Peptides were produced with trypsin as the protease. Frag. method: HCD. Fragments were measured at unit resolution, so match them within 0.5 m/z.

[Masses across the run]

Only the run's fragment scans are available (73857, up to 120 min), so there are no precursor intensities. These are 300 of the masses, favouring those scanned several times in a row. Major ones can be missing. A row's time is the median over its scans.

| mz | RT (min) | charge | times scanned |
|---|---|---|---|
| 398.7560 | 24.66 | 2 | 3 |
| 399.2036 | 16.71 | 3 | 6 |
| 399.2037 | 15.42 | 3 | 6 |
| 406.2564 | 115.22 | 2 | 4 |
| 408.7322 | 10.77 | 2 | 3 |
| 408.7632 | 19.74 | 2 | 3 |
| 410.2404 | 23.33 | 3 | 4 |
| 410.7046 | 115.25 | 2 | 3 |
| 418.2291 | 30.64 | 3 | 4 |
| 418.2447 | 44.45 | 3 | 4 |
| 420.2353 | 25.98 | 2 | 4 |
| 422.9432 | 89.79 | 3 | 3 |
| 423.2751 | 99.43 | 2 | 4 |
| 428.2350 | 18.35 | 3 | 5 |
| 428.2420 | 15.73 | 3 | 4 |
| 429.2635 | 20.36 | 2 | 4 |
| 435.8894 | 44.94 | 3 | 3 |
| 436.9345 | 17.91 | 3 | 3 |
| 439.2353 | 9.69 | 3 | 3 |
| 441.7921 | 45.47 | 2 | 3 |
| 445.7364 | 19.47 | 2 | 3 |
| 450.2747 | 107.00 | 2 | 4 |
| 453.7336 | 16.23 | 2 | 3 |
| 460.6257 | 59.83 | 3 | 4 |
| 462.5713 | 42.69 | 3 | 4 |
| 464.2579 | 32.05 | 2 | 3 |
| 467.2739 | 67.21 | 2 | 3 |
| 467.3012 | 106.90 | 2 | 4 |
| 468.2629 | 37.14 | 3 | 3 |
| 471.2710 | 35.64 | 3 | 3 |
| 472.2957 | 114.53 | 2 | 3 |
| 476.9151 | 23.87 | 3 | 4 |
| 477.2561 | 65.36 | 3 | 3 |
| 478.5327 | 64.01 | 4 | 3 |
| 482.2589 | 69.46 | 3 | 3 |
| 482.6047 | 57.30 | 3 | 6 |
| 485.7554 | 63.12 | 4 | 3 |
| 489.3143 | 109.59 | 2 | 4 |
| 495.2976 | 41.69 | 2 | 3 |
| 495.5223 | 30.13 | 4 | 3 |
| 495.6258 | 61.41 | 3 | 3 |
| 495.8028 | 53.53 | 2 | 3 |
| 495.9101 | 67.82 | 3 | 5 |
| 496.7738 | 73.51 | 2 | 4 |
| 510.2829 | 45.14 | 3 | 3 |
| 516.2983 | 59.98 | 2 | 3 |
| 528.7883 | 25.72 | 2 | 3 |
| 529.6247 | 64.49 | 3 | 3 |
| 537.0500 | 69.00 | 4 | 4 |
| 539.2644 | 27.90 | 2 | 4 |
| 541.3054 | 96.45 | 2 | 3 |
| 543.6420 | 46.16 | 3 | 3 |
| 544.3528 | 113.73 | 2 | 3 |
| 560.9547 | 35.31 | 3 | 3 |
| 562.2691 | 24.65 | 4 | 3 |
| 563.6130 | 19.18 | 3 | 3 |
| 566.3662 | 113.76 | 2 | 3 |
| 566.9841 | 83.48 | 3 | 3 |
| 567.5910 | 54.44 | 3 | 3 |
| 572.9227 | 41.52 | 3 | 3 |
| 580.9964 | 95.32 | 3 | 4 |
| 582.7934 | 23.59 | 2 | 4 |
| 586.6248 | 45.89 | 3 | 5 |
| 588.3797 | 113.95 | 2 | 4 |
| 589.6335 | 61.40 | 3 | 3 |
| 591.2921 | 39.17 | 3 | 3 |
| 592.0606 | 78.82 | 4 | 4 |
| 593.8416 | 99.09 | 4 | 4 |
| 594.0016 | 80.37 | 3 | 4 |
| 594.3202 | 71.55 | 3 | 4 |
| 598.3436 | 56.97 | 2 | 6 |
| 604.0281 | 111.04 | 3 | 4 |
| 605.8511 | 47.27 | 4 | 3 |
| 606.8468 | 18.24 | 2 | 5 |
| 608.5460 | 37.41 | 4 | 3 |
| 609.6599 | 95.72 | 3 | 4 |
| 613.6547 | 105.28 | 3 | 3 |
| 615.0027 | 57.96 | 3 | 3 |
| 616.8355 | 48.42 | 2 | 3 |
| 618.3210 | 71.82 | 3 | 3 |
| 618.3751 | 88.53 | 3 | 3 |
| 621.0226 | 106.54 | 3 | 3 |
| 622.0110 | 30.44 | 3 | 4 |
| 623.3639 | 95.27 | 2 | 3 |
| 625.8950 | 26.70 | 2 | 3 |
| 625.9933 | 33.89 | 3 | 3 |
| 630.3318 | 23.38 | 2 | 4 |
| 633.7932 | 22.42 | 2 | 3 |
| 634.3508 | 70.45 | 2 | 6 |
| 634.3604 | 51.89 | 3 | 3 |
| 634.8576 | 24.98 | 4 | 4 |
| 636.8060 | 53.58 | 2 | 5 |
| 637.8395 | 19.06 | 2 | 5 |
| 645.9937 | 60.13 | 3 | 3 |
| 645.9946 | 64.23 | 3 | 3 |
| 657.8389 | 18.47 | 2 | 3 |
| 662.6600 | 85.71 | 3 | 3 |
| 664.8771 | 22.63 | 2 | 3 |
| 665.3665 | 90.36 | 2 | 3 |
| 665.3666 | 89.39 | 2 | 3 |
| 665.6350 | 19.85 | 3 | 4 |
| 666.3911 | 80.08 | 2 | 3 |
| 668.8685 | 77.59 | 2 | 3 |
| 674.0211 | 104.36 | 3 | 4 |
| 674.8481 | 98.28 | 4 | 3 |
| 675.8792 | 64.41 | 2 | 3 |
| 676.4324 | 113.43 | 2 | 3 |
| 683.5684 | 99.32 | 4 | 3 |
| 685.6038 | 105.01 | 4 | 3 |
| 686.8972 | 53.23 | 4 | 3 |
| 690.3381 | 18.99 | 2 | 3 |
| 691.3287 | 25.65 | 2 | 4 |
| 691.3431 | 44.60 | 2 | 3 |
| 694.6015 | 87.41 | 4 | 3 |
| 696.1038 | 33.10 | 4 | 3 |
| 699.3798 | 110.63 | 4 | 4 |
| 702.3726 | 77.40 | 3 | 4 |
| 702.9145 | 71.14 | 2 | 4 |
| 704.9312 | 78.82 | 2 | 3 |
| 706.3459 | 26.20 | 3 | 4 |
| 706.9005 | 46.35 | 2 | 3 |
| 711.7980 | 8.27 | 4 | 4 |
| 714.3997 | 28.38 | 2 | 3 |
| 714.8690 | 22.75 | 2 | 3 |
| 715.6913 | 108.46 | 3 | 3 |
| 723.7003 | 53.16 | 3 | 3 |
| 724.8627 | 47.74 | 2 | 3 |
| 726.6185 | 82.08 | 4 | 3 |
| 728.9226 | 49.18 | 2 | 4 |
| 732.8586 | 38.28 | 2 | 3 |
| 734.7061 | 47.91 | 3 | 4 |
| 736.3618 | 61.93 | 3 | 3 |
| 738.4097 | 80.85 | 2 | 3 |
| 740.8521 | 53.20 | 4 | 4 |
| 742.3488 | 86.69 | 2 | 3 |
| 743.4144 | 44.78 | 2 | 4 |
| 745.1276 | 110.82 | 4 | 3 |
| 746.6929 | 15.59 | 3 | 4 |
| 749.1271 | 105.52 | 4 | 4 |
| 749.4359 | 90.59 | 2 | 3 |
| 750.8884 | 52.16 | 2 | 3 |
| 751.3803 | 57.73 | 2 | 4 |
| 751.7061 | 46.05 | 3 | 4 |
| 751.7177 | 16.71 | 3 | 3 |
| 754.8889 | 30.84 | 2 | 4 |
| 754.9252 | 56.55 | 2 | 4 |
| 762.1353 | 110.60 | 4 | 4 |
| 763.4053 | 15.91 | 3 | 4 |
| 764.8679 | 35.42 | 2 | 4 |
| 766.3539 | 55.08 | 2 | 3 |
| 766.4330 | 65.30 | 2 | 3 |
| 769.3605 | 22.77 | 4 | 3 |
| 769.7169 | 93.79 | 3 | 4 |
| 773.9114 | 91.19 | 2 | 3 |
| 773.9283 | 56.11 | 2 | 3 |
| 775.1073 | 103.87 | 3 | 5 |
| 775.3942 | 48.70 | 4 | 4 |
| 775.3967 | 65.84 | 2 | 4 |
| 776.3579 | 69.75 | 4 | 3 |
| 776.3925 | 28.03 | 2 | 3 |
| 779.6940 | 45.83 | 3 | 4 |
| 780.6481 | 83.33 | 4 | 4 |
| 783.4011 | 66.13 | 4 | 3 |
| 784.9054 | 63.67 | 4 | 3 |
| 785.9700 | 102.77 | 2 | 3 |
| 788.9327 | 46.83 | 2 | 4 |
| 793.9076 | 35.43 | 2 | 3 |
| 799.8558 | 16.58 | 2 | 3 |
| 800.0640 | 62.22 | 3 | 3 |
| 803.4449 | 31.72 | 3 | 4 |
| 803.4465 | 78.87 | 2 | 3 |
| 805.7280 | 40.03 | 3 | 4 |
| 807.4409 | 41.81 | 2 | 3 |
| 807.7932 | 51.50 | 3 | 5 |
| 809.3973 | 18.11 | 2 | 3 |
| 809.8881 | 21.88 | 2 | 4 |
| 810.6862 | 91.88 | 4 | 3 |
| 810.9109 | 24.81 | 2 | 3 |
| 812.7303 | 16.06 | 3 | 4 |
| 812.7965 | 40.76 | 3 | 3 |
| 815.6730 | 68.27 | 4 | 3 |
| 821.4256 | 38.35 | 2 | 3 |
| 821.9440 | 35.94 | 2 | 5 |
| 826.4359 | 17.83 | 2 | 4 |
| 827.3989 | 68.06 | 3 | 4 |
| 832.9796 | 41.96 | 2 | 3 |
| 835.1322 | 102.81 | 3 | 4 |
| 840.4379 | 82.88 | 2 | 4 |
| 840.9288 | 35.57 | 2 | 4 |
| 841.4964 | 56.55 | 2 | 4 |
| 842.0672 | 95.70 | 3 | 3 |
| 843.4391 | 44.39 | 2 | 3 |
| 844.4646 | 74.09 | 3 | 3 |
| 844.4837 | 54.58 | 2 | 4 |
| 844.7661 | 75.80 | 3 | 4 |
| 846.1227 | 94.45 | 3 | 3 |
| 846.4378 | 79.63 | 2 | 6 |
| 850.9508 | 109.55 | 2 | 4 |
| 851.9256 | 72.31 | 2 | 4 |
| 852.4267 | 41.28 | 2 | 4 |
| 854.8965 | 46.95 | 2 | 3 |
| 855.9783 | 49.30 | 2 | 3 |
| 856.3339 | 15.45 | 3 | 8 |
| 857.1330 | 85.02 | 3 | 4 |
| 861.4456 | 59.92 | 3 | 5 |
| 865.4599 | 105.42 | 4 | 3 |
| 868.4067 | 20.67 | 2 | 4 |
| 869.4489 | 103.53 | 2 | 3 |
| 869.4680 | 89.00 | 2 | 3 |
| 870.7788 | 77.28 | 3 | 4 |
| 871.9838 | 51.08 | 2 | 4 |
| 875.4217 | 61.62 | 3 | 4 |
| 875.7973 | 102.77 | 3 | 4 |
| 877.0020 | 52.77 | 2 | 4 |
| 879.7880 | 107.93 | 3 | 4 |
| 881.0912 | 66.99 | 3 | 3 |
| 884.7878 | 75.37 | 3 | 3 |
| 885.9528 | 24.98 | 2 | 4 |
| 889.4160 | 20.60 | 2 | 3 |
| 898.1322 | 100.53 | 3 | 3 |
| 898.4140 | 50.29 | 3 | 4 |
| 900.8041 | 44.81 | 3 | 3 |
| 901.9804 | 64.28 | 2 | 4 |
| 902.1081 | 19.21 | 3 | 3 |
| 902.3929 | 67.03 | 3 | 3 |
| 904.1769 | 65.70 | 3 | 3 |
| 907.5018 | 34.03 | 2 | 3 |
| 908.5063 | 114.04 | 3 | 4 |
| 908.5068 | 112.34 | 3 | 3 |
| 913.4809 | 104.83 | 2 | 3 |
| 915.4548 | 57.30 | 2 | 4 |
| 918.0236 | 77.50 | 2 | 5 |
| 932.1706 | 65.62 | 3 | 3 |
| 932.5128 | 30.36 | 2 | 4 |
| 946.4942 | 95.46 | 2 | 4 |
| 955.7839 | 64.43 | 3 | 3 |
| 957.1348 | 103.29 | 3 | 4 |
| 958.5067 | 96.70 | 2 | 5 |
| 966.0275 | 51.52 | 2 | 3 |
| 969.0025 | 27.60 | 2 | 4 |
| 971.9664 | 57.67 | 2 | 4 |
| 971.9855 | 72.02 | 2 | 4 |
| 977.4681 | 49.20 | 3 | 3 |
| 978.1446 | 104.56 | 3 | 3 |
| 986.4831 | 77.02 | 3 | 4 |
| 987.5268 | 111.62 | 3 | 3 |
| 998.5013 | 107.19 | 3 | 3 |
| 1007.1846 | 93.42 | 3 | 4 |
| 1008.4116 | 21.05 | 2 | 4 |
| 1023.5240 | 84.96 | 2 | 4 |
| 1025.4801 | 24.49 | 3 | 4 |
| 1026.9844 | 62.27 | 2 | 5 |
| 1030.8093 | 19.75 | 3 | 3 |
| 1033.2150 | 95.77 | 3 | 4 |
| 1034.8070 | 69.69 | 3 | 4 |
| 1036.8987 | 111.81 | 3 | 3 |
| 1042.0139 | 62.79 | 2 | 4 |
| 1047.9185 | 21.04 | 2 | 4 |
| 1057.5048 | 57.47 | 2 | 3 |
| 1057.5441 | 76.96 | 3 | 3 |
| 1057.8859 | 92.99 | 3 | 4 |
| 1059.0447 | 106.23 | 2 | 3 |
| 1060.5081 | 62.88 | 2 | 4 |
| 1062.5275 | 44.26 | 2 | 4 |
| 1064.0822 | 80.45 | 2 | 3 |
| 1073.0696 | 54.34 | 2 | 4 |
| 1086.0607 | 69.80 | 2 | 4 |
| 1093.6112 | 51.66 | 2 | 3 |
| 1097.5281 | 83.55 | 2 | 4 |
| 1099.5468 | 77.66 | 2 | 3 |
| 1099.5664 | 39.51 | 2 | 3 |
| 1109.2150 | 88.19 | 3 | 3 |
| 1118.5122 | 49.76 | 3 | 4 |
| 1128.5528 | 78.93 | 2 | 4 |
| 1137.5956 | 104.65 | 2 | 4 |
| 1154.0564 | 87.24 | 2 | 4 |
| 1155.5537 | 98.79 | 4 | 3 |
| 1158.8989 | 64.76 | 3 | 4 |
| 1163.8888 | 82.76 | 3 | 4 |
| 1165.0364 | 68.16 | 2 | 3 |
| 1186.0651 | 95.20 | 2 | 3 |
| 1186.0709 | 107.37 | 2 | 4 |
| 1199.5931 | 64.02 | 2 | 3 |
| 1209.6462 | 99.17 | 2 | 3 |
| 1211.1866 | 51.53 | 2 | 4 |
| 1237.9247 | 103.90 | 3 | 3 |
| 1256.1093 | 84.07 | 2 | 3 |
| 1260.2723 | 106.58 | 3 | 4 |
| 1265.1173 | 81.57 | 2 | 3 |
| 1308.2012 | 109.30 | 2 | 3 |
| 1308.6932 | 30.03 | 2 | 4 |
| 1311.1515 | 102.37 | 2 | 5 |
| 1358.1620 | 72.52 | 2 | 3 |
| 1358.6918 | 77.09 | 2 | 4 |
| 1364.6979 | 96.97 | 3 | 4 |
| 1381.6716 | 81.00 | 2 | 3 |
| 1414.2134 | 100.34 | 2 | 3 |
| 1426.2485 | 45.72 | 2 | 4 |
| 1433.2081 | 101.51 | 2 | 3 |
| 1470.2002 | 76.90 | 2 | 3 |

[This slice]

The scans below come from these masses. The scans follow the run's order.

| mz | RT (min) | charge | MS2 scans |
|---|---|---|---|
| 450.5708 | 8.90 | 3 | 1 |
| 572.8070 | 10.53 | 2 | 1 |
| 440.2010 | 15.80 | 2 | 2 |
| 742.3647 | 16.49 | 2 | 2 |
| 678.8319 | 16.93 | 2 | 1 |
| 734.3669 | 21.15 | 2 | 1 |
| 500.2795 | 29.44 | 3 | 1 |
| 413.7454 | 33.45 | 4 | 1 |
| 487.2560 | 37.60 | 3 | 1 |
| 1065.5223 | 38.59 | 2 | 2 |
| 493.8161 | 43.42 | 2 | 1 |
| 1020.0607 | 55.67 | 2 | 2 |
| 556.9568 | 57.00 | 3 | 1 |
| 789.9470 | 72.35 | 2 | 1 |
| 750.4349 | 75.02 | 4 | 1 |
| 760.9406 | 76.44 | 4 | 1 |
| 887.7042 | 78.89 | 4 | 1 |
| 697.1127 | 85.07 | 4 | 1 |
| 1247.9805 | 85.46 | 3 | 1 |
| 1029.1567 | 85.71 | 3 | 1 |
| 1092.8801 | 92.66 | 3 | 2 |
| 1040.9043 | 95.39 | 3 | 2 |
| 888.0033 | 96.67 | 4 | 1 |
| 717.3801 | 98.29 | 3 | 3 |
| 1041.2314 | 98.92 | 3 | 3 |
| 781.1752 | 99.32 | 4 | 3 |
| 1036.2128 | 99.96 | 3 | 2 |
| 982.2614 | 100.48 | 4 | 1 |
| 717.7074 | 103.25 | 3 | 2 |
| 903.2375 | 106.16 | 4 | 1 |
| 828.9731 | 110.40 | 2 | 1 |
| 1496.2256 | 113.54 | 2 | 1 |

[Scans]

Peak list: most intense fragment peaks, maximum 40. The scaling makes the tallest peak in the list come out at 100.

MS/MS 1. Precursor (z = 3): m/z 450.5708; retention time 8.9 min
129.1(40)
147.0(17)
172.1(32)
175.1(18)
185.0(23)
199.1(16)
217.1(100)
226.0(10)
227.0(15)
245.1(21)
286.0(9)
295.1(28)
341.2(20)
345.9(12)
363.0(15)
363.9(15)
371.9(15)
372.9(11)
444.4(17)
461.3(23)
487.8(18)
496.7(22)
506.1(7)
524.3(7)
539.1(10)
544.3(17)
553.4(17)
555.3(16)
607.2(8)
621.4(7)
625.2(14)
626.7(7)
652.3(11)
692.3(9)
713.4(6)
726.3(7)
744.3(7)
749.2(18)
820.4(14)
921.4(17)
Peptide candidates:
1) MIIATAGHVDHGK (prob. 0.99)
Assignments: [(217.1, "a2"), (129.1, "y1-H2O"), (461.3, "y9 2+"), (245.1, "b2"), (341.2, "y3"), (749.2, "y7"), (487.8, "y10-H2O 2+"), (147.0, "y1"), (544.3, "y11-H2O 2+"), (553.4, "y11 2+"), (921.4, "y9"), (555.3, "y5"), (227.0, "b2-H2O"), (820.4, "y8"), (692.3, "y6")]

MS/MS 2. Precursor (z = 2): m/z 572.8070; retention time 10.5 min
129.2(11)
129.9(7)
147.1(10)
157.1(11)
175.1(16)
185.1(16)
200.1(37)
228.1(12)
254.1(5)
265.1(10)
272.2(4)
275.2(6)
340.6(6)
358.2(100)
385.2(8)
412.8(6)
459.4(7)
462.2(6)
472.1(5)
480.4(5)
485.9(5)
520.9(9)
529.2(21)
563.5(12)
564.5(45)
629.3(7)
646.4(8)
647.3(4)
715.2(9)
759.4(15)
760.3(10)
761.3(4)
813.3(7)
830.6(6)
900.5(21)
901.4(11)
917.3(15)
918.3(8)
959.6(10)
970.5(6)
Peptide candidates:
1) NLSDGEVRVR (prob. 0.99)
Assignments: [(358.2, "y6 2+"), (200.1, "a2"), (529.2, "y4"), (900.5, "y8-NH3"), (175.1, "y1"), (917.3, "y8"), (228.1, "b2"), (563.5, "precursor-H2O 2+"), (157.1, "y1-H2O"), (901.4, "y8-NH3 13C"), (715.2, "b7 or y6"), (918.3, "y8 13C"), (813.3, "y7-NH3"), (970.5, "b9")]

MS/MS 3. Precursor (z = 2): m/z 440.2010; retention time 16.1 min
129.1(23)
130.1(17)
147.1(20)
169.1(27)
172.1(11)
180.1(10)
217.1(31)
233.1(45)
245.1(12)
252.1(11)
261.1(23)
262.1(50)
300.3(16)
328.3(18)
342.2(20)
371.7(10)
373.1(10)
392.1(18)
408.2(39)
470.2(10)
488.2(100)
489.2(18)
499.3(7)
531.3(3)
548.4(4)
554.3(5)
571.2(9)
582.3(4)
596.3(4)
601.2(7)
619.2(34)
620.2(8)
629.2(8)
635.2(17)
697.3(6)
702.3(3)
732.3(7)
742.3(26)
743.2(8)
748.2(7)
Peptide candidates:
1) M[Oxidation]LMPEDK (prob. 0.80)
2) MLM[Oxidation]PEDK (prob. 0.20)
Assignments for the leading candidate: [(488.2, "y4"), (262.1, "y2"), (233.1, "a2"), (619.2, "y5"), (261.1, "b2"), (129.1, "y1-H2O"), (147.1, "y1"), (392.1, "b3"), (245.1, "y2-NH3 or y4 2+"), (470.2, "y4-H2O"), (373.1, "y3-H2O"), (620.2, "y5 13C"), (732.3, "y6")]

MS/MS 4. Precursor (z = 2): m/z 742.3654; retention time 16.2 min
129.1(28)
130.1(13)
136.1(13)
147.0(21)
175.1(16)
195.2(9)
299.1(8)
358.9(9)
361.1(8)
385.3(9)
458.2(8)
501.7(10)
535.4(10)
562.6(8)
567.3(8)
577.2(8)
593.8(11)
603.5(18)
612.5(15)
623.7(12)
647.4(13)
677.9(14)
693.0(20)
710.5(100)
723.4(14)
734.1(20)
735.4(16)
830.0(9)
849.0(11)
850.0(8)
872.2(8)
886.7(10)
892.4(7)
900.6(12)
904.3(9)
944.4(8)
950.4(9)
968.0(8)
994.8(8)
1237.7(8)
Peptide candidates:
1) VM[Oxidation]GDGERQFSTLK (prob. 0.98)
Assignments: [(129.1, "y1-H2O"), (147.0, "y1"), (693.0, "y12 2+"), (723.4, "y6"), (458.2, "b5-H2O"), (361.1, "y3"), (1237.7, "y11"), (872.2, "b8-NH3")]

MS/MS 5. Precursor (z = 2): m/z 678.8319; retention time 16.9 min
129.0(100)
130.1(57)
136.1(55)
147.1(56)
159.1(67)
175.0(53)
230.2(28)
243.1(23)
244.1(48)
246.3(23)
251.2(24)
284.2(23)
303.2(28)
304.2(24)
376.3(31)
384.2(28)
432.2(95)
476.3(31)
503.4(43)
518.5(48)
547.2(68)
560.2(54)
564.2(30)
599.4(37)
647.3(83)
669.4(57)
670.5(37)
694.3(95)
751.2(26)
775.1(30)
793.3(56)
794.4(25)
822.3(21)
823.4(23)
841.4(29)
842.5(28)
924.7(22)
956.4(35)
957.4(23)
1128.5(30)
Peptide candidates:
1) SAAGNYVFN[Deamidated]ERK (prob. 0.90)
2) SAAGNYVFNER[Deamidated]K (prob. 0.05)
Assignments for the leading candidate: [(129.0, "y1-H2O"), (432.2, "y3"), (694.3, "y5"), (547.2, "y4"), (159.1, "b2"), (669.4, "precursor-H2O 2+"), (147.1, "y1"), (793.3, "y6"), (136.1, "imm(Y)"), (956.4, "y7"), (564.2, "b6"), (303.2, "y2"), (384.2, "b5-NH3"), (230.2, "b3"), (794.4, "y6 13C"), (957.4, "y7 13C")]

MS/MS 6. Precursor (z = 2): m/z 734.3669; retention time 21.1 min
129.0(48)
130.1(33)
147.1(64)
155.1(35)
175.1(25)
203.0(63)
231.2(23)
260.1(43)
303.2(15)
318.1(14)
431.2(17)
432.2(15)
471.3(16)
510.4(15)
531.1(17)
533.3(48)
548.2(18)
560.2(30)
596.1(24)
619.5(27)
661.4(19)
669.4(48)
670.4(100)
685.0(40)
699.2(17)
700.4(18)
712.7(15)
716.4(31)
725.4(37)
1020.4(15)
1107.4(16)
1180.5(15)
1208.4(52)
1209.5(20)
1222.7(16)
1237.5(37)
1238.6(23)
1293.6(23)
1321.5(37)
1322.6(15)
Relative to scan 4, this peptide measures about 16.00 Da lighter. Shared peaks include scan 4's y1 and y11. Moved by the same mass, divided by the ion's charge: scan 4's y12 2+ to 685.0.
Peptide candidates:
1) VMGDGERQFSTLK (prob. 0.99)
Assignments: [(147.1, "y1"), (203.0, "a2"), (1208.4, "b11"), (533.3, "y9 2+"), (129.0, "y1-H2O"), (260.1, "y2"), (685.0, "y12 2+"), (1237.5, "y11"), (725.4, "precursor-H2O 2+"), (1321.5, "b12"), (619.5, "y11 2+"), (231.2, "b2"), (1238.6, "y11 13C"), (1293.6, "a12"), (1209.5, "b11 13C"), (661.4, "b12 2+"), (431.2, "y4-NH3 or y7-H2O 2+"), (1107.4, "b10"), (1180.5, "y10"), (1322.6, "b12 13C"), (1020.4, "b9")]

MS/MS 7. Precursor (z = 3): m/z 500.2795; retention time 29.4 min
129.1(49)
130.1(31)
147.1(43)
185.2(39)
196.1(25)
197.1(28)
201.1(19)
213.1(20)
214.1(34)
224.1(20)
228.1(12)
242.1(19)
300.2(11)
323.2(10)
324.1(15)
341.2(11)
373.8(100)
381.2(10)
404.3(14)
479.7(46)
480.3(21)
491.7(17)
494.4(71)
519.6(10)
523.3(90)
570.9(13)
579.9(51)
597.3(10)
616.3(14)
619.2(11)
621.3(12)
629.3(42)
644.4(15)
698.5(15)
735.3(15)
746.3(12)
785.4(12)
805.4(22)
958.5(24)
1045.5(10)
Peptide candidates:
1) QLVLSPDARDGSLK (prob. 0.99)
Assignments: [(373.8, "y7 2+"), (523.3, "y10 2+"), (494.4, "precursor-H2O 3+"), (579.9, "y11 2+"), (129.1, "y1-H2O"), (479.7, "y9 2+"), (147.1, "y1"), (629.3, "y12 2+"), (214.1, "a2"), (958.5, "y9"), (224.1, "b2-H2O"), (242.1, "b2"), (324.1, "b3-NH3"), (735.3, "b7-H2O"), (404.3, "y4"), (570.9, "y11-H2O 2+"), (746.3, "y7"), (341.2, "b3"), (323.2, "b3-H2O"), (1045.5, "y10")]

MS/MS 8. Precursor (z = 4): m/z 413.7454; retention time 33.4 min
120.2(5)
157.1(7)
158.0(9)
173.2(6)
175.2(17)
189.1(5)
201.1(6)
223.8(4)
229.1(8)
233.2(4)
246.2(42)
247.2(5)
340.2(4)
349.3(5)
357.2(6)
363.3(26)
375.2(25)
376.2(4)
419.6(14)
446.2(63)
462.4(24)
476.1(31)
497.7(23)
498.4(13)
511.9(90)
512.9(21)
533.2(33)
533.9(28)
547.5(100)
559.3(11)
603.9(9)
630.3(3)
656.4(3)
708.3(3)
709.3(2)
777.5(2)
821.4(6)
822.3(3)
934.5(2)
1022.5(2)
Peptide candidates:
1) SVRRPEIIAAIAEAR (prob. 0.99)
Assignments: [(547.5, "b10 2+"), (511.9, "b9 2+"), (446.2, "y4"), (246.2, "y2"), (476.1, "b8 2+"), (363.3, "b6 2+"), (375.2, "y3"), (175.2, "y1"), (419.6, "b7 2+"), (559.3, "y5"), (158.0, "y1-NH3"), (603.9, "b11 2+"), (229.1, "y2-NH3"), (157.1, "y1-H2O"), (357.2, "y3-H2O"), (821.4, "b7-NH3"), (376.2, "y3 13C"), (223.8, "y4 2+"), (630.3, "y6"), (708.3, "b6-NH3"), (822.3, "b7-NH3 13C"), (1022.5, "b9")]

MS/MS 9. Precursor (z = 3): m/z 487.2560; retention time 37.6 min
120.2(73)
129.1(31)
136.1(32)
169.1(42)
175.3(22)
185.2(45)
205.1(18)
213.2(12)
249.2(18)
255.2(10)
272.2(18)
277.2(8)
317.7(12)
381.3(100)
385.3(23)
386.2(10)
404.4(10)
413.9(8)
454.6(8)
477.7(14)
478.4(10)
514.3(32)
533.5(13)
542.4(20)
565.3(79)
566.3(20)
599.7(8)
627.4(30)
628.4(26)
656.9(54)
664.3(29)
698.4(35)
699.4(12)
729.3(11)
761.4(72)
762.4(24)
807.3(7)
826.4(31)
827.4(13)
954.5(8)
Peptide candidates:
1) FGGN[Deamidated]EKQALELPR (prob. 0.95)
Assignments: [(120.2, "imm(F)"), (656.9, "y12 2+"), (698.4, "y6"), (514.3, "y4"), (826.4, "y7"), (627.4, "y5"), (385.3, "y3"), (175.3, "y1"), (542.4, "y9 2+"), (205.1, "b2"), (272.2, "y2"), (477.7, "y8 2+"), (533.5, "y9-H2O 2+"), (827.4, "y7 13C"), (317.7, "b6 2+"), (699.4, "y6 13C"), (255.2, "y2-NH3"), (413.9, "y7 2+"), (954.5, "y8"), (599.7, "y10 2+")]

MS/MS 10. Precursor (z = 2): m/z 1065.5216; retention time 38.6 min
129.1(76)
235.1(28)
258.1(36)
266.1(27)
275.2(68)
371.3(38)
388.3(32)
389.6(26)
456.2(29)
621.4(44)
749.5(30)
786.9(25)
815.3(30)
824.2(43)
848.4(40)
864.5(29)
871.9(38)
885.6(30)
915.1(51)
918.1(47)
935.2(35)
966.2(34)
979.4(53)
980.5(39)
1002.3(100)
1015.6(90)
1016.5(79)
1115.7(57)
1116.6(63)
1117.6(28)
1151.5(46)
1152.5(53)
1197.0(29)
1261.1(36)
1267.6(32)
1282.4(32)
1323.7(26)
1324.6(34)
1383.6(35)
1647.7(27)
Peptide candidates:
1) SIGLIHQDN[Deamidated]STDAMEEIKK (prob. 0.98)
Assignments: [(129.1, "y1-H2O"), (275.2, "y2"), (979.4, "b9"), (1151.5, "y10"), (621.4, "b6"), (824.2, "y14 2+"), (848.4, "y7"), (980.5, "b9 13C"), (371.3, "b4"), (258.1, "b3"), (388.3, "y3"), (1282.4, "b12"), (749.5, "b7"), (864.5, "b8"), (456.2, "a5")]

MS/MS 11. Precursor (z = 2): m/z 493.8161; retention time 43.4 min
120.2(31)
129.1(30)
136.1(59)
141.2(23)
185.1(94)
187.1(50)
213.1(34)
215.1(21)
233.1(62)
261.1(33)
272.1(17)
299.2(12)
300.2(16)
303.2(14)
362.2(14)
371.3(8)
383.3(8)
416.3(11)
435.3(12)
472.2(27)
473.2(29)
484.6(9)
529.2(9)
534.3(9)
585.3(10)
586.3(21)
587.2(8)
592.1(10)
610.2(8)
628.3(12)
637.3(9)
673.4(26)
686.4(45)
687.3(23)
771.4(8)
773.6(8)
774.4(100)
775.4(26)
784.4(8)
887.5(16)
Peptide candidates:
1) VLTSLGLGVK (prob. 0.99)
Assignments: [(774.4, "y8"), (185.1, "a2"), (213.1, "b2"), (129.1, "y1-H2O"), (473.2, "y5"), (673.4, "y7"), (775.4, "y8 13C"), (586.3, "y6"), (887.5, "y9"), (303.2, "y3"), (416.3, "y4"), (484.6, "precursor-H2O 2+"), (383.3, "b4-H2O"), (587.2, "y6 13C")]

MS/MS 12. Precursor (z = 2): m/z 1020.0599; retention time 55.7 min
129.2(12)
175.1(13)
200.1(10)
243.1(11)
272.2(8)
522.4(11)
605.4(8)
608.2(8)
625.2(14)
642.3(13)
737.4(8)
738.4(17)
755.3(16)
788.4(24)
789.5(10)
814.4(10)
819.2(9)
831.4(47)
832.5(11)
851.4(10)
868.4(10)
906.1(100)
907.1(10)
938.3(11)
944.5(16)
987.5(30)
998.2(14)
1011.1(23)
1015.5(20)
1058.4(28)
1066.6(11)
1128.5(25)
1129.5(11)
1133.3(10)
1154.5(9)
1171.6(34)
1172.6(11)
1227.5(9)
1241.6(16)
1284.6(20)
Peptide candidates:
1) ITANQNLIIAGVPESEK[Carbamyl]AK (prob. 0.35)
Assignments: [(831.4, "y7"), (1171.6, "y11"), (987.5, "y9"), (1058.4, "y10"), (1011.1, "precursor-H2O 2+"), (1284.6, "y12"), (738.4, "b7-NH3"), (755.3, "b7"), (625.2, "b6-NH3"), (642.3, "b6"), (1172.6, "y11 13C"), (832.5, "y7 13C"), (200.1, "y2-H2O"), (868.4, "b8"), (814.4, "y7-NH3"), (851.4, "b8-NH3"), (1154.5, "y11-NH3"), (605.4, "y5"), (737.4, "b7-H2O")]

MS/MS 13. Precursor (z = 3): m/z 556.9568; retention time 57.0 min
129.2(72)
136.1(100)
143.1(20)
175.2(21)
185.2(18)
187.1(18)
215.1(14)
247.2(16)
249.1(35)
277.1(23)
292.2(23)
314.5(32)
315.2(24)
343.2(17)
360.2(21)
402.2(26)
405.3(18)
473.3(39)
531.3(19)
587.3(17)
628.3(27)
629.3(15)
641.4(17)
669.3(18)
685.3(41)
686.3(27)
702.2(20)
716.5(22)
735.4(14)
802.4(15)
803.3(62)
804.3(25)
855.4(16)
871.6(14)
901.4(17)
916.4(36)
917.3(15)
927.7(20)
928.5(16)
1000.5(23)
Peptide candidates:
1) EAAAGERAEPGNLAGVR selected as M+1 (prob. 0.20)
2) WPDDNGQNILNLLR selected as M+1 (prob. 0.10)
Assignments for the leading candidate: [(685.3, "b7"), (402.2, "y4"), (315.2, "y6 2+ or a4"), (175.2, "y1"), (669.3, "b14 2+ or y7-NH3"), (343.2, "b4 or b7 2+")]

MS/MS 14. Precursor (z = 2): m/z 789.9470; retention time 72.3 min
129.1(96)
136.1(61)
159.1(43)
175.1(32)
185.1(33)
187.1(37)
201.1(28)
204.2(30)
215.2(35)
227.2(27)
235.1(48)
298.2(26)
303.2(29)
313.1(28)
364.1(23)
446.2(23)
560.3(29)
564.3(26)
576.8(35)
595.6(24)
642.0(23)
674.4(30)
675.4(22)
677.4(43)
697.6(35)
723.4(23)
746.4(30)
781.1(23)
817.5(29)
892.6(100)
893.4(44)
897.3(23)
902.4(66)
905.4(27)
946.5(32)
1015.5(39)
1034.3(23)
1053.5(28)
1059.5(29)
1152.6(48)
Peptide candidates:
1) ALLEHLIDELEKR (prob. 0.99)
Assignments: [(902.4, "y7"), (1152.6, "y9"), (677.4, "b6"), (1015.5, "y8"), (576.8, "y9 2+"), (185.1, "b2"), (175.1, "y1"), (674.4, "y5"), (303.2, "y2"), (905.4, "b8"), (298.2, "b3"), (564.3, "b5"), (781.1, "precursor-H2O 2+")]

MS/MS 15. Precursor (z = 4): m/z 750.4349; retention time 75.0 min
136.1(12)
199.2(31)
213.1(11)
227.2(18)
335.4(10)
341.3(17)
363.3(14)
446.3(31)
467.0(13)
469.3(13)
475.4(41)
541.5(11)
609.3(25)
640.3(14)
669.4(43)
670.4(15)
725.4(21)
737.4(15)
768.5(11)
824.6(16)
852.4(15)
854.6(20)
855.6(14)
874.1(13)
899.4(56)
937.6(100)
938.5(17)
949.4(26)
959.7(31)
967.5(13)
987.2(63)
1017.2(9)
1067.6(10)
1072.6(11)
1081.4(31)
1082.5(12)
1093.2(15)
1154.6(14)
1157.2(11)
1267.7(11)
Peptide candidates:
1) RAIQQQIENPLAQQILSGELVPGKVIR (prob. 0.90)
Assignments: [(669.4, "y6"), (959.7, "y18 2+"), (1081.4, "y20 2+ or b9"), (949.4, "b8-H2O"), (725.4, "b6"), (854.6, "y16 2+"), (341.3, "b3"), (670.4, "y6 13C"), (737.4, "b13-NH3 2+ or b13-H2O 2+"), (363.3, "b6 2+"), (1154.6, "y11"), (640.3, "y18 3+"), (967.5, "b8"), (469.3, "b4"), (768.5, "y7"), (1267.7, "y12"), (541.5, "b9 2+"), (335.4, "y6 2+"), (1067.6, "y10")]

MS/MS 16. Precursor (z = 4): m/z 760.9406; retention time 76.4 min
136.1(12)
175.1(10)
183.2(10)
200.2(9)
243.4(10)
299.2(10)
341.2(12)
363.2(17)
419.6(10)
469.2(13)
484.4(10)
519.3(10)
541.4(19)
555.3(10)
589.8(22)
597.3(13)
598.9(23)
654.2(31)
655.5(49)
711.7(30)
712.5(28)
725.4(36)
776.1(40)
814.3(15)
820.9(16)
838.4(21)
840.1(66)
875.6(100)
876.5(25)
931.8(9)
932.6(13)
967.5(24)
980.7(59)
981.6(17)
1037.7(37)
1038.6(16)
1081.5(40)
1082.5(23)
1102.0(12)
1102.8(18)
Peptide candidates: no reliable match

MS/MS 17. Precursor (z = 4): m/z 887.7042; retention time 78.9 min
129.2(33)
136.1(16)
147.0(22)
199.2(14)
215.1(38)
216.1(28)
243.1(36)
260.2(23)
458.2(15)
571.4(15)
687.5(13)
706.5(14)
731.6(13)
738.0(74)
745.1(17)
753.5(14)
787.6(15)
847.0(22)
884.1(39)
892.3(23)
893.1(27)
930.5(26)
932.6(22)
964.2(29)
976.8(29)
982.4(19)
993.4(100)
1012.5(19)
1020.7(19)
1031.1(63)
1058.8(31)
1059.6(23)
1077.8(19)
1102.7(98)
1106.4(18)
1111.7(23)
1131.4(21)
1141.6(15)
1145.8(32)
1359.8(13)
Peptide candidates:
1) LESQISTLYGGRLAEEIIYGPEHVSTGASNDIK (prob. 0.90)
Assignments: [(993.4, "y28 3+"), (1102.7, "y31 3+"), (1031.1, "y29 3+"), (215.1, "a2"), (243.1, "b2"), (129.2, "y1-H2O"), (1145.8, "y32 3+ or b21 2+"), (1058.8, "b30 3+"), (964.2, "y27 3+"), (893.1, "y25 3+"), (260.2, "y2"), (892.3, "y9"), (147.0, "y1"), (1131.4, "b11-H2O"), (1020.7, "b29 3+"), (136.1, "imm(Y)"), (458.2, "b4"), (571.4, "b5"), (706.5, "y14 2+")]

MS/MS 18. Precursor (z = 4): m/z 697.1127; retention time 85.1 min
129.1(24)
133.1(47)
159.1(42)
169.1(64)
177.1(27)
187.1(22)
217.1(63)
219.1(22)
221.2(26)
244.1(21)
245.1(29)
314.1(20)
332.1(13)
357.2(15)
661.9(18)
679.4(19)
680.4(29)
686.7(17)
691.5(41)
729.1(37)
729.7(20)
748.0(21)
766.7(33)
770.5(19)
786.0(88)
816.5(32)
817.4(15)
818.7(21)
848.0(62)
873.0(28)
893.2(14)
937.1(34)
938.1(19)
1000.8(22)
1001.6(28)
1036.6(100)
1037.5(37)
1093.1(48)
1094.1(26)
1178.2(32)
Peptide candidates:
1) LMSVGLIAQQLHWVDREPFTGTMR (prob. 0.99)
Assignments: [(1036.6, "y17 2+"), (786.0, "y20 3+"), (217.1, "a2"), (848.0, "y22 3+"), (1093.1, "y18 2+"), (159.1, "imm(W)"), (691.5, "y17 3+"), (729.1, "y18 3+"), (937.1, "y15 2+"), (816.5, "y13 2+"), (1178.2, "y20 2+"), (245.1, "b2"), (873.0, "y14 2+"), (1000.8, "y16 2+"), (748.0, "y12 2+"), (314.1, "b3-H2O"), (332.1, "b3")]

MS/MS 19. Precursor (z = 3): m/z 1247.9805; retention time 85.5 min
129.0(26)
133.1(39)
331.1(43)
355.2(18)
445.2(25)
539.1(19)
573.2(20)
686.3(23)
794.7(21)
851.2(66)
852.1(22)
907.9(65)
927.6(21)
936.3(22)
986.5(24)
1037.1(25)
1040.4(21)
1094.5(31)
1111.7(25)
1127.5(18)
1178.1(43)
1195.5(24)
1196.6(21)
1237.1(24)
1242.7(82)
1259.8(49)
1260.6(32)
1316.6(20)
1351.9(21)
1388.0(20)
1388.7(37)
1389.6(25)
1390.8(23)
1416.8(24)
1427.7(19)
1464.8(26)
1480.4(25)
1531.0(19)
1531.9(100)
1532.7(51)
Peptide candidates:
1) ISIQLNDGREFDAKLIGSDDQSDIALLQIQNPSK (prob. 0.90)
Assignments: [(851.2, "b15 2+"), (907.9, "b16 2+"), (1259.8, "b23 2+"), (1178.1, "y22 2+"), (331.1, "y3"), (1388.7, "b12"), (1094.5, "b20 2+"), (1464.8, "b27 2+"), (129.0, "y1-H2O"), (445.2, "y4"), (1389.6, "b12 13C"), (1037.1, "b19 2+"), (1111.7, "y10"), (686.3, "y6"), (936.3, "b17 2+ or y17 2+"), (1351.9, "b25 2+"), (794.7, "b14 2+"), (927.6, "y8"), (1040.4, "y9"), (1316.6, "b24 2+"), (573.2, "y5")]

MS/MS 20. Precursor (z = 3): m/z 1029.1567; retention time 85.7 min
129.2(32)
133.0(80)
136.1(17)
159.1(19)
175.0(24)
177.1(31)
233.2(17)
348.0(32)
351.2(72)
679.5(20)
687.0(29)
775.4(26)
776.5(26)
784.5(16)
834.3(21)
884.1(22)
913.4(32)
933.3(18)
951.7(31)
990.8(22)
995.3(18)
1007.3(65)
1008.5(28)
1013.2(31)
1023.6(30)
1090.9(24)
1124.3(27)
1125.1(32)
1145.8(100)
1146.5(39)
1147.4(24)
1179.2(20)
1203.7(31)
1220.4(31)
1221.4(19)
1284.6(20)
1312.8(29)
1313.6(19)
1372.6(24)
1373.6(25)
Peptide candidates:
1) TMDIGGDKELPYMNFPKEENPFLGWR selected as M+1 (prob. 0.70)
2) TMDIGGDKELPYMN[Deamidated]FPKEENPFLGWR (prob. 0.10)
Assignments for the leading candidate: [(1146.5, "b20-H2O 2+"), (1125.1, "y18-H2O 2+"), (348.0, "b3"), (913.4, "y23 3+"), (1203.7, "b21 2+"), (951.7, "y24 3+"), (1013.2, "y16 2+"), (687.0, "y11 2+"), (1312.8, "y22 2+"), (775.4, "y6"), (1373.6, "y11 13C"), (175.0, "y1"), (1372.6, "y11"), (159.1, "imm(W)"), (995.3, "y25 3+"), (233.2, "b2"), (136.1, "imm(Y)")]

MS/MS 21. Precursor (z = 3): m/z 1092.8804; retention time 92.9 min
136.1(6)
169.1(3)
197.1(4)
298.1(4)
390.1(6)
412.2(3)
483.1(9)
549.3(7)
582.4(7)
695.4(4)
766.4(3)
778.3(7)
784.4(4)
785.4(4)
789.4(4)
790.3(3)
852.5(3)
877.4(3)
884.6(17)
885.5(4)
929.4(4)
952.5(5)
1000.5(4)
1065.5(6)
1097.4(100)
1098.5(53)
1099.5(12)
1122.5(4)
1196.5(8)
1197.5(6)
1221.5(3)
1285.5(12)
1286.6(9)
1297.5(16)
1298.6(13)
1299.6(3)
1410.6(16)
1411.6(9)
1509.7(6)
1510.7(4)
Peptide candidates:
1) MK[Acetyl]EIAEAYLGHPVTNAVITVPAYFNDSQR (prob. 0.35)
Assignments: [(1097.4, "y9"), (1098.5, "y9 13C"), (884.6, "b16 2+"), (1297.5, "y11"), (1410.6, "y12"), (1298.6, "y11 13C"), (1285.5, "b11"), (1411.6, "y12 13C"), (1286.6, "b11 13C"), (1196.5, "y10"), (549.3, "y9 2+"), (136.1, "imm(Y)"), (390.1, "y3"), (1065.5, "y19 2+"), (1197.5, "y10 13C"), (1509.7, "y13"), (929.4, "y7"), (1000.5, "y8"), (1510.7, "y13 13C"), (766.4, "y6")]

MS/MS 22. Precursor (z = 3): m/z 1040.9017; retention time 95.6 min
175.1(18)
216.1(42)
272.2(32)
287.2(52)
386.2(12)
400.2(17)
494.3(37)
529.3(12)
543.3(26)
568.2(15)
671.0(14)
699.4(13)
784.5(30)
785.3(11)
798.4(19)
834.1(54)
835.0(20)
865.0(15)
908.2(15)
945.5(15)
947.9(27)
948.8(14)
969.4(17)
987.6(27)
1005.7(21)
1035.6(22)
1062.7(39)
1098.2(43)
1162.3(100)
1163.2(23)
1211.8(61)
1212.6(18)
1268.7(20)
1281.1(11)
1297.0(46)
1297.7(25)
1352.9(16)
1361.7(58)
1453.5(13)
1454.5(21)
Peptide candidates:
1) SQAIEGLVKANDIDVPAALIDSEIDVLRR (prob. 0.99)
Assignments: [(1162.3, "y21 2+"), (1211.8, "y22 2+"), (1361.7, "y25 2+"), (834.1, "y15 2+"), (287.2, "b3"), (1297.0, "y24 2+"), (1098.2, "y20 2+"), (216.1, "b2"), (1062.7, "y19 2+"), (494.3, "y8 2+"), (272.2, "y4 2+"), (784.5, "y14 2+"), (947.9, "y17 2+"), (987.6, "y8"), (543.3, "y4"), (1005.7, "y18 2+"), (1268.7, "y23 2+"), (798.4, "b8"), (175.1, "y1"), (969.4, "y27 3+ or y8-H2O"), (400.2, "b4"), (908.2, "y25 3+"), (568.2, "b6-H2O"), (865.0, "y24 3+"), (1453.5, "y27 2+"), (699.4, "b7"), (529.3, "b5"), (386.2, "y6 2+")]

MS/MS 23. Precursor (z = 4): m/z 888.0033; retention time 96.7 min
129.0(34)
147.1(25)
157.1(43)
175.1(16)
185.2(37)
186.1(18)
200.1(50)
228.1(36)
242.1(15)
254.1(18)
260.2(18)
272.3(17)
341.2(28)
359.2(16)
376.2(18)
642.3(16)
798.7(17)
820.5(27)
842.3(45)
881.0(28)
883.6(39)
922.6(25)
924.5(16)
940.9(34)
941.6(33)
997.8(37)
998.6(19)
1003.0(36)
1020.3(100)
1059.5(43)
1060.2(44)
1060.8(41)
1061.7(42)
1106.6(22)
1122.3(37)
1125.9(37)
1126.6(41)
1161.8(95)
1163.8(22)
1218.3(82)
Peptide candidates:
1) AISVGDKIVGVGQTGKPMVDVIGWRLDDVVALIK (prob. 0.90)
Assignments: [(1020.3, "y18 2+"), (157.1, "a2"), (185.2, "b2"), (1122.3, "y32 3+"), (1003.0, "b29 3+ or y28 3+"), (129.0, "y1-H2O"), (922.6, "b10-H2O or y26 3+"), (147.1, "y1"), (254.1, "b3-H2O"), (260.2, "y2"), (642.3, "y6 or y17-H2O 3+"), (242.1, "y2-H2O")]

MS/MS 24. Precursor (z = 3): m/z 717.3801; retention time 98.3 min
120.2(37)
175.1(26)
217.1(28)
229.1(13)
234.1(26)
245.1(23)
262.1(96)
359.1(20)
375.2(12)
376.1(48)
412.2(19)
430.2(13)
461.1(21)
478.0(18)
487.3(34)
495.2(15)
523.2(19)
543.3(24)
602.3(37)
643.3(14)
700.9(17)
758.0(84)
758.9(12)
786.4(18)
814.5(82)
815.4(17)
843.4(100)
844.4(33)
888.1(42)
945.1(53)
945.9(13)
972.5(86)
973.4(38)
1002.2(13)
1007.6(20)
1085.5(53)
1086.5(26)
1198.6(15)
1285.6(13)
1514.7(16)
Peptide candidates:
1) FNNFINDSLLEGAIDALKR (prob. 0.99)
Assignments: [(843.4, "y8"), (262.1, "b2"), (972.5, "y9"), (758.0, "y14 2+"), (814.5, "y15 2+"), (1085.5, "y10"), (945.1, "y17 2+"), (376.1, "b3"), (888.1, "y16 2+"), (973.4, "y9 13C"), (602.3, "y5"), (120.2, "imm(F)"), (487.3, "y4"), (844.4, "y8 13C"), (234.1, "a2"), (1086.5, "y10 13C"), (175.1, "y1"), (543.3, "y10 2+ or y15 3+"), (245.1, "b2-NH3"), (359.1, "b3-NH3"), (523.2, "b4"), (786.4, "y7"), (700.9, "y13 2+"), (1514.7, "y14"), (495.2, "a4"), (1198.6, "y11"), (643.3, "y12 2+"), (1285.6, "y12"), (1002.2, "y18 2+")]

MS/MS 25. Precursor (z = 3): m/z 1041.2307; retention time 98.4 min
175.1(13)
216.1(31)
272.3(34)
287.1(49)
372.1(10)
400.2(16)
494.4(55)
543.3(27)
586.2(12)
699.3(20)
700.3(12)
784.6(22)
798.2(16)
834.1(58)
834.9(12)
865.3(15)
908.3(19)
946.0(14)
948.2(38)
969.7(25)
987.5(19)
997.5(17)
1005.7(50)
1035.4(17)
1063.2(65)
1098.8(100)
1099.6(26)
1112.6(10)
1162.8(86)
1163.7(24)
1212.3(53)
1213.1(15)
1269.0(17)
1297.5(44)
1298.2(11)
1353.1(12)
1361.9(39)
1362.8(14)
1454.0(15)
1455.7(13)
Relative to scan 22, this peptide measures about 0.99 Da heavier. Recurring here: scan 22's y17 2+, y18 2+, y19 2+, y21 2+, y22 2+, y23 2+, y24 3+ and y25 2+.
Peptide candidates:
1) SQAIEGLVKAN[Deamidated]DIDVPAALIDSEIDVLRR (prob. 0.99)
Assignments: [(1098.8, "y20 2+"), (1162.8, "y21 2+"), (1063.2, "y19 2+"), (834.1, "y15 2+"), (494.4, "y8 2+"), (1212.3, "y22 2+"), (1005.7, "y18 2+"), (287.1, "b3"), (1297.5, "y24 2+"), (1361.9, "y25 2+"), (948.2, "y17 2+"), (272.3, "y4 2+"), (216.1, "b2"), (543.3, "y4"), (969.7, "y27 3+"), (784.6, "y14 2+"), (699.3, "b7"), (908.3, "y25 3+ or b9-H2O"), (987.5, "y8"), (1035.4, "precursor-H2O 3+"), (1269.0, "y23 2+"), (997.5, "b10"), (400.2, "b4"), (865.3, "y24 3+"), (1454.0, "y27 2+"), (175.1, "y1"), (1455.7, "b14"), (586.2, "b6"), (700.3, "b7 13C"), (372.1, "a4"), (1112.6, "b11")]

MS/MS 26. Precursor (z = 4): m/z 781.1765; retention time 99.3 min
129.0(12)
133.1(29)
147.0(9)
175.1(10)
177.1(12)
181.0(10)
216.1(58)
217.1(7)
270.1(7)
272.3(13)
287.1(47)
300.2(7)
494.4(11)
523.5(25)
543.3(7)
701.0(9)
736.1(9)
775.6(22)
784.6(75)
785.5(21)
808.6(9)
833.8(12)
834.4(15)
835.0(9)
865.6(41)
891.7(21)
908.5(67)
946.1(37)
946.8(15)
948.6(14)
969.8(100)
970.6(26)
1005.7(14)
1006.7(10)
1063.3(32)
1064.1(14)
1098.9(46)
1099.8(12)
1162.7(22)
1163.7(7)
Same neutral mass as scan 25, in a different charge state. The peaks in common include scan 25's y14 2+, y15 2+, y18 2+, y19 2+, y20 2+, y21 2+, y24 3+ and y27 3+.
Peptide candidates:
1) SQAIEGLVKAN[Deamidated]DIDVPAALIDSEIDVLRR (prob. 0.65)
Assignments: [(969.8, "y27 3+"), (784.6, "y14 2+"), (908.5, "y25 3+ or b9-H2O"), (216.1, "b2"), (287.1, "b3"), (1098.9, "y20 2+"), (865.6, "y24 3+"), (946.1, "y26 3+"), (1063.3, "y19 2+"), (523.5, "y14 3+"), (1162.7, "y21 2+"), (775.6, "y21 3+ or y14-H2O 2+"), (891.7, "y16 2+"), (834.4, "y15 2+"), (1005.7, "y18 2+"), (272.3, "y4 2+"), (494.4, "y8 2+"), (175.1, "y1"), (808.6, "y22 3+"), (736.1, "y13 2+"), (543.3, "y4"), (270.1, "b3-NH3")]

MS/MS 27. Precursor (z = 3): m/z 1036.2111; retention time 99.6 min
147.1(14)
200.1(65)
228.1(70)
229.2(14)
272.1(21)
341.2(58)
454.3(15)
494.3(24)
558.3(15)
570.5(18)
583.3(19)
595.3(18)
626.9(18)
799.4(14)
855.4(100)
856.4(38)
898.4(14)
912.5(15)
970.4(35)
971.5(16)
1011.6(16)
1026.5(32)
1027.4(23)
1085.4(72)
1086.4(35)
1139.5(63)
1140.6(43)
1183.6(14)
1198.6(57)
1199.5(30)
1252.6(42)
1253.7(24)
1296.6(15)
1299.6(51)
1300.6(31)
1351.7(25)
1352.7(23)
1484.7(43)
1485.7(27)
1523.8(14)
Peptide candidates: unknown

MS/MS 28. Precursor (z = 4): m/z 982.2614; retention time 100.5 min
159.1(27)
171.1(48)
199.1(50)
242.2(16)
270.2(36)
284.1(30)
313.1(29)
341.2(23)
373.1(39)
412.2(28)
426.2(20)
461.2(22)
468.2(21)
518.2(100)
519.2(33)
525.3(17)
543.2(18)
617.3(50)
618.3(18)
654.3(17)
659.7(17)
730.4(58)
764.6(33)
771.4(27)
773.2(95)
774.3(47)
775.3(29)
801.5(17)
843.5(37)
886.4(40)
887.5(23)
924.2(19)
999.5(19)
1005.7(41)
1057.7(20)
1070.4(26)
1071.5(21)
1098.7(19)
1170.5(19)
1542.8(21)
Peptide candidates:
1) VVAAAIEQNYDERGIVWPDAIAPFQVAILPMNM[Oxidation]HK selected as M+3 (prob. 0.40)
2) VVAAAIEQNYDERGIVWPDAIAPFQVAILPM[Oxidation]NMHK selected as M+3 (prob. 0.35)
3) VVAAAIEQNYDERGIVWPDAIAPFQVAILPMN[Deamidated]M[Oxidation]HK selected as M+2 (prob. 0.10)
Assignments for the leading candidate: [(773.2, "y6"), (730.4, "b13 2+"), (199.1, "b2"), (171.1, "a2"), (774.3, "y6 13C"), (886.4, "y7"), (270.2, "b3"), (284.1, "y2"), (313.1, "a4"), (412.2, "b5"), (159.1, "imm(W)"), (771.4, "y13 2+"), (1070.4, "y9"), (887.5, "y7 13C"), (341.2, "b4"), (1071.5, "y9 13C"), (999.5, "y8"), (654.3, "b7"), (525.3, "b6"), (242.2, "a3")]

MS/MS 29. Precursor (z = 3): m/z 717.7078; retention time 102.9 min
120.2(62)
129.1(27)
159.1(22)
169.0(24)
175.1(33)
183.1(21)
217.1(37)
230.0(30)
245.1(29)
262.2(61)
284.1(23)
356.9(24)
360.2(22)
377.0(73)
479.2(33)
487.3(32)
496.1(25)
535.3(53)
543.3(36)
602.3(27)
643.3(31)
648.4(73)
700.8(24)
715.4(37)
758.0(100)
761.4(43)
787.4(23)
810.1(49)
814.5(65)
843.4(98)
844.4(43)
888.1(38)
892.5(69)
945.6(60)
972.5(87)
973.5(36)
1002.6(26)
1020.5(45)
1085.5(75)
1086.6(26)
Against scan 24, the neutral mass is about 0.98 Da heavier. Recurring here: scan 24's y10, y12 2+, y13 2+, y14 2+, y15 2+, y16 2+, y17 2+ and y18 2+.
Peptide candidates:
1) FNN[Deamidated]FINDSLLEGAIDALKR (prob. 0.90)
Assignments: [(758.0, "y14 2+"), (843.4, "y8"), (972.5, "y9"), (1085.5, "y10"), (377.0, "b3"), (814.5, "y15 2+"), (262.2, "b2"), (945.6, "y17 2+"), (844.4, "y8 13C"), (888.1, "y16 2+"), (715.4, "y6"), (543.3, "y10 2+"), (973.5, "y9 13C"), (175.1, "y1"), (487.3, "y4"), (643.3, "y12 2+"), (245.1, "b2-NH3"), (602.3, "y5"), (1002.6, "y18 2+"), (1086.6, "y10 13C"), (496.1, "a4"), (700.8, "y13 2+")]

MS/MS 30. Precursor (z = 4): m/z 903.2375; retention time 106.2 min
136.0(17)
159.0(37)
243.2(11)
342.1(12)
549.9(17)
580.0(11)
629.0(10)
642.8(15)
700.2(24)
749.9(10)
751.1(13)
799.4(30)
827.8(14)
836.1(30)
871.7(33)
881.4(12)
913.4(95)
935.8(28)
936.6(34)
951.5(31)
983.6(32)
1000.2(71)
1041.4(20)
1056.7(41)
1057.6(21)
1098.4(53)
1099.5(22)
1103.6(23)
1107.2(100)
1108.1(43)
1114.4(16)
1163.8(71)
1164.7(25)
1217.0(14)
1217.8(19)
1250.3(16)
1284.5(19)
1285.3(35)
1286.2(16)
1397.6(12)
Peptide candidates:
1) RVEESVVNQGWITLQEAGINLDRNTLAAMLIR (prob. 0.90)
Assignments: [(1107.2, "y20 2+"), (913.4, "b8"), (1163.8, "y21 2+"), (1000.2, "y18 2+"), (1098.4, "b10"), (1056.7, "y19 2+"), (159.0, "imm(W)"), (1285.3, "y23 2+"), (871.7, "y16 2+"), (799.4, "b7"), (836.1, "y15 2+"), (935.8, "y17 2+"), (700.2, "b6"), (1103.6, "b20-H2O 2+"), (1099.5, "b10 13C"), (1041.4, "b9"), (1217.8, "b22-H2O 2+"), (1284.5, "b11"), (549.9, "b10 2+"), (642.8, "b11 2+"), (751.1, "y13 2+"), (1397.6, "b12"), (580.0, "y10 2+"), (749.9, "b13 2+")]

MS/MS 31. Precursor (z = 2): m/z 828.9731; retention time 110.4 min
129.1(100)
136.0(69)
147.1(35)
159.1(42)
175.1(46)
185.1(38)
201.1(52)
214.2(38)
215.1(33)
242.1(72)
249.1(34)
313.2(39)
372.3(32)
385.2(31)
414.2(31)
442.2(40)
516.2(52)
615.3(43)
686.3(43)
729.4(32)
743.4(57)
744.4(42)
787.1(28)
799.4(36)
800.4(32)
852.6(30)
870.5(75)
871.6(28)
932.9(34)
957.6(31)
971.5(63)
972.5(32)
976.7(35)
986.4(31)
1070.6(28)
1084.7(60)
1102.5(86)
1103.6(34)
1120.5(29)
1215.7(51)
Peptide candidates:
1) AGIAEIMTALAVLQQK (prob. 0.99)
Assignments: [(129.1, "b2"), (1102.5, "y10"), (870.5, "y8"), (242.1, "b3"), (971.5, "y9 or b10"), (516.2, "y4"), (1215.7, "y11"), (686.3, "b7 or y6"), (615.3, "y5"), (442.2, "b5"), (313.2, "b4"), (214.2, "a3"), (799.4, "y7"), (147.1, "y1"), (1103.6, "y10 13C"), (385.2, "y3-H2O"), (414.2, "a5"), (852.6, "y8-H2O"), (871.6, "y8 13C")]

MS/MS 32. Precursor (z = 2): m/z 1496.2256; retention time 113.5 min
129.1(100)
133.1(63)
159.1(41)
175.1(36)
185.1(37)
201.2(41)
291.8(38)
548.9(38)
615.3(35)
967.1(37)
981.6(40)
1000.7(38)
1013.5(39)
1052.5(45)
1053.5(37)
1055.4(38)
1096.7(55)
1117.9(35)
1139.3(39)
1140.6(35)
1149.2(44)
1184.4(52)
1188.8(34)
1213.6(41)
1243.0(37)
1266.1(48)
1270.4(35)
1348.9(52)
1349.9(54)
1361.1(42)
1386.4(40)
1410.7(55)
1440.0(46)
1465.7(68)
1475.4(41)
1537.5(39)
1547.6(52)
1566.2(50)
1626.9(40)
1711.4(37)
Peptide candidates: no reliable match

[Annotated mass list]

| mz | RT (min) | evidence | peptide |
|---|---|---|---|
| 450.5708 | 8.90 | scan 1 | MIIATAGHVDHGK |
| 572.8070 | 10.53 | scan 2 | NLSDGEVRVR |
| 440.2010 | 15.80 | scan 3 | M[Oxidation]LMPEDK (site uncertain) |
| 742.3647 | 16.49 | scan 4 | VM[Oxidation]GDGERQFSTLK |
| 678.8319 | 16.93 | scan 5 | SAAGNYVFN[Deamidated]ERK (site uncertain) |
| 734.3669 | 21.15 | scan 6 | VMGDGERQFSTLK |
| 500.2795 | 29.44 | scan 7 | QLVLSPDARDGSLK |
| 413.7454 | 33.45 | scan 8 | SVRRPEIIAAIAEAR |
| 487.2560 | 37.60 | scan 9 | FGGN[Deamidated]EKQALELPR |
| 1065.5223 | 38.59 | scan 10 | SIGLIHQDN[Deamidated]STDAMEEIKK |
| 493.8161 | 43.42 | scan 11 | VLTSLGLGVK |
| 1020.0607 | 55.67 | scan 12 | ITANQNLIIAGVPESEK[Carbamyl]AK (only a guess) |
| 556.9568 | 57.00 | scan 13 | EAAAGERAEPGNLAGVR selected as M+1 (only a guess) |
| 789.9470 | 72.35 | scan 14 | ALLEHLIDELEKR |
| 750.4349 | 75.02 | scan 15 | RAIQQQIENPLAQQILSGELVPGKVIR |
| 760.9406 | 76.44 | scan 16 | unknown |
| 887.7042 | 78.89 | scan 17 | LESQISTLYGGRLAEEIIYGPEHVSTGASNDIK |
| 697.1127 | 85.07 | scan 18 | LMSVGLIAQQLHWVDREPFTGTMR |
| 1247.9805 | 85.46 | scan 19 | ISIQLNDGREFDAKLIGSDDQSDIALLQIQNPSK |
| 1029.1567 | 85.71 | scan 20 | TMDIGGDKELPYMNFPKEENPFLGWR selected as M+1 (uncertain) |
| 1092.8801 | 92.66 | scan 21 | MK[Acetyl]EIAEAYLGHPVTNAVITVPAYFNDSQR (only a guess) |
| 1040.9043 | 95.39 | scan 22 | SQAIEGLVKANDIDVPAALIDSEIDVLRR |
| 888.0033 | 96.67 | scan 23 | AISVGDKIVGVGQTGKPMVDVIGWRLDDVVALIK |
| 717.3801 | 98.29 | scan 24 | FNNFINDSLLEGAIDALKR |
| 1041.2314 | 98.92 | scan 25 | SQAIEGLVKAN[Deamidated]DIDVPAALIDSEIDVLRR |
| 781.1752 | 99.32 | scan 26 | SQAIEGLVKAN[Deamidated]DIDVPAALIDSEIDVLRR (uncertain) |
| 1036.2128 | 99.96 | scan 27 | unknown |
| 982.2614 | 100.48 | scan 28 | VVAAAIEQNYDERGIVWPDAIAPFQVAILPMNM[Oxidation]HK selected as M+3 (modification uncertain) |
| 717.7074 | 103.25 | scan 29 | FNN[Deamidated]FINDSLLEGAIDALKR |
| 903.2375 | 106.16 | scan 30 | RVEESVVNQGWITLQEAGINLDRNTLAAMLIR |
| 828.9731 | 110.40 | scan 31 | AGIAEIMTALAVLQQK |
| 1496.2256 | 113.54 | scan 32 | unknown |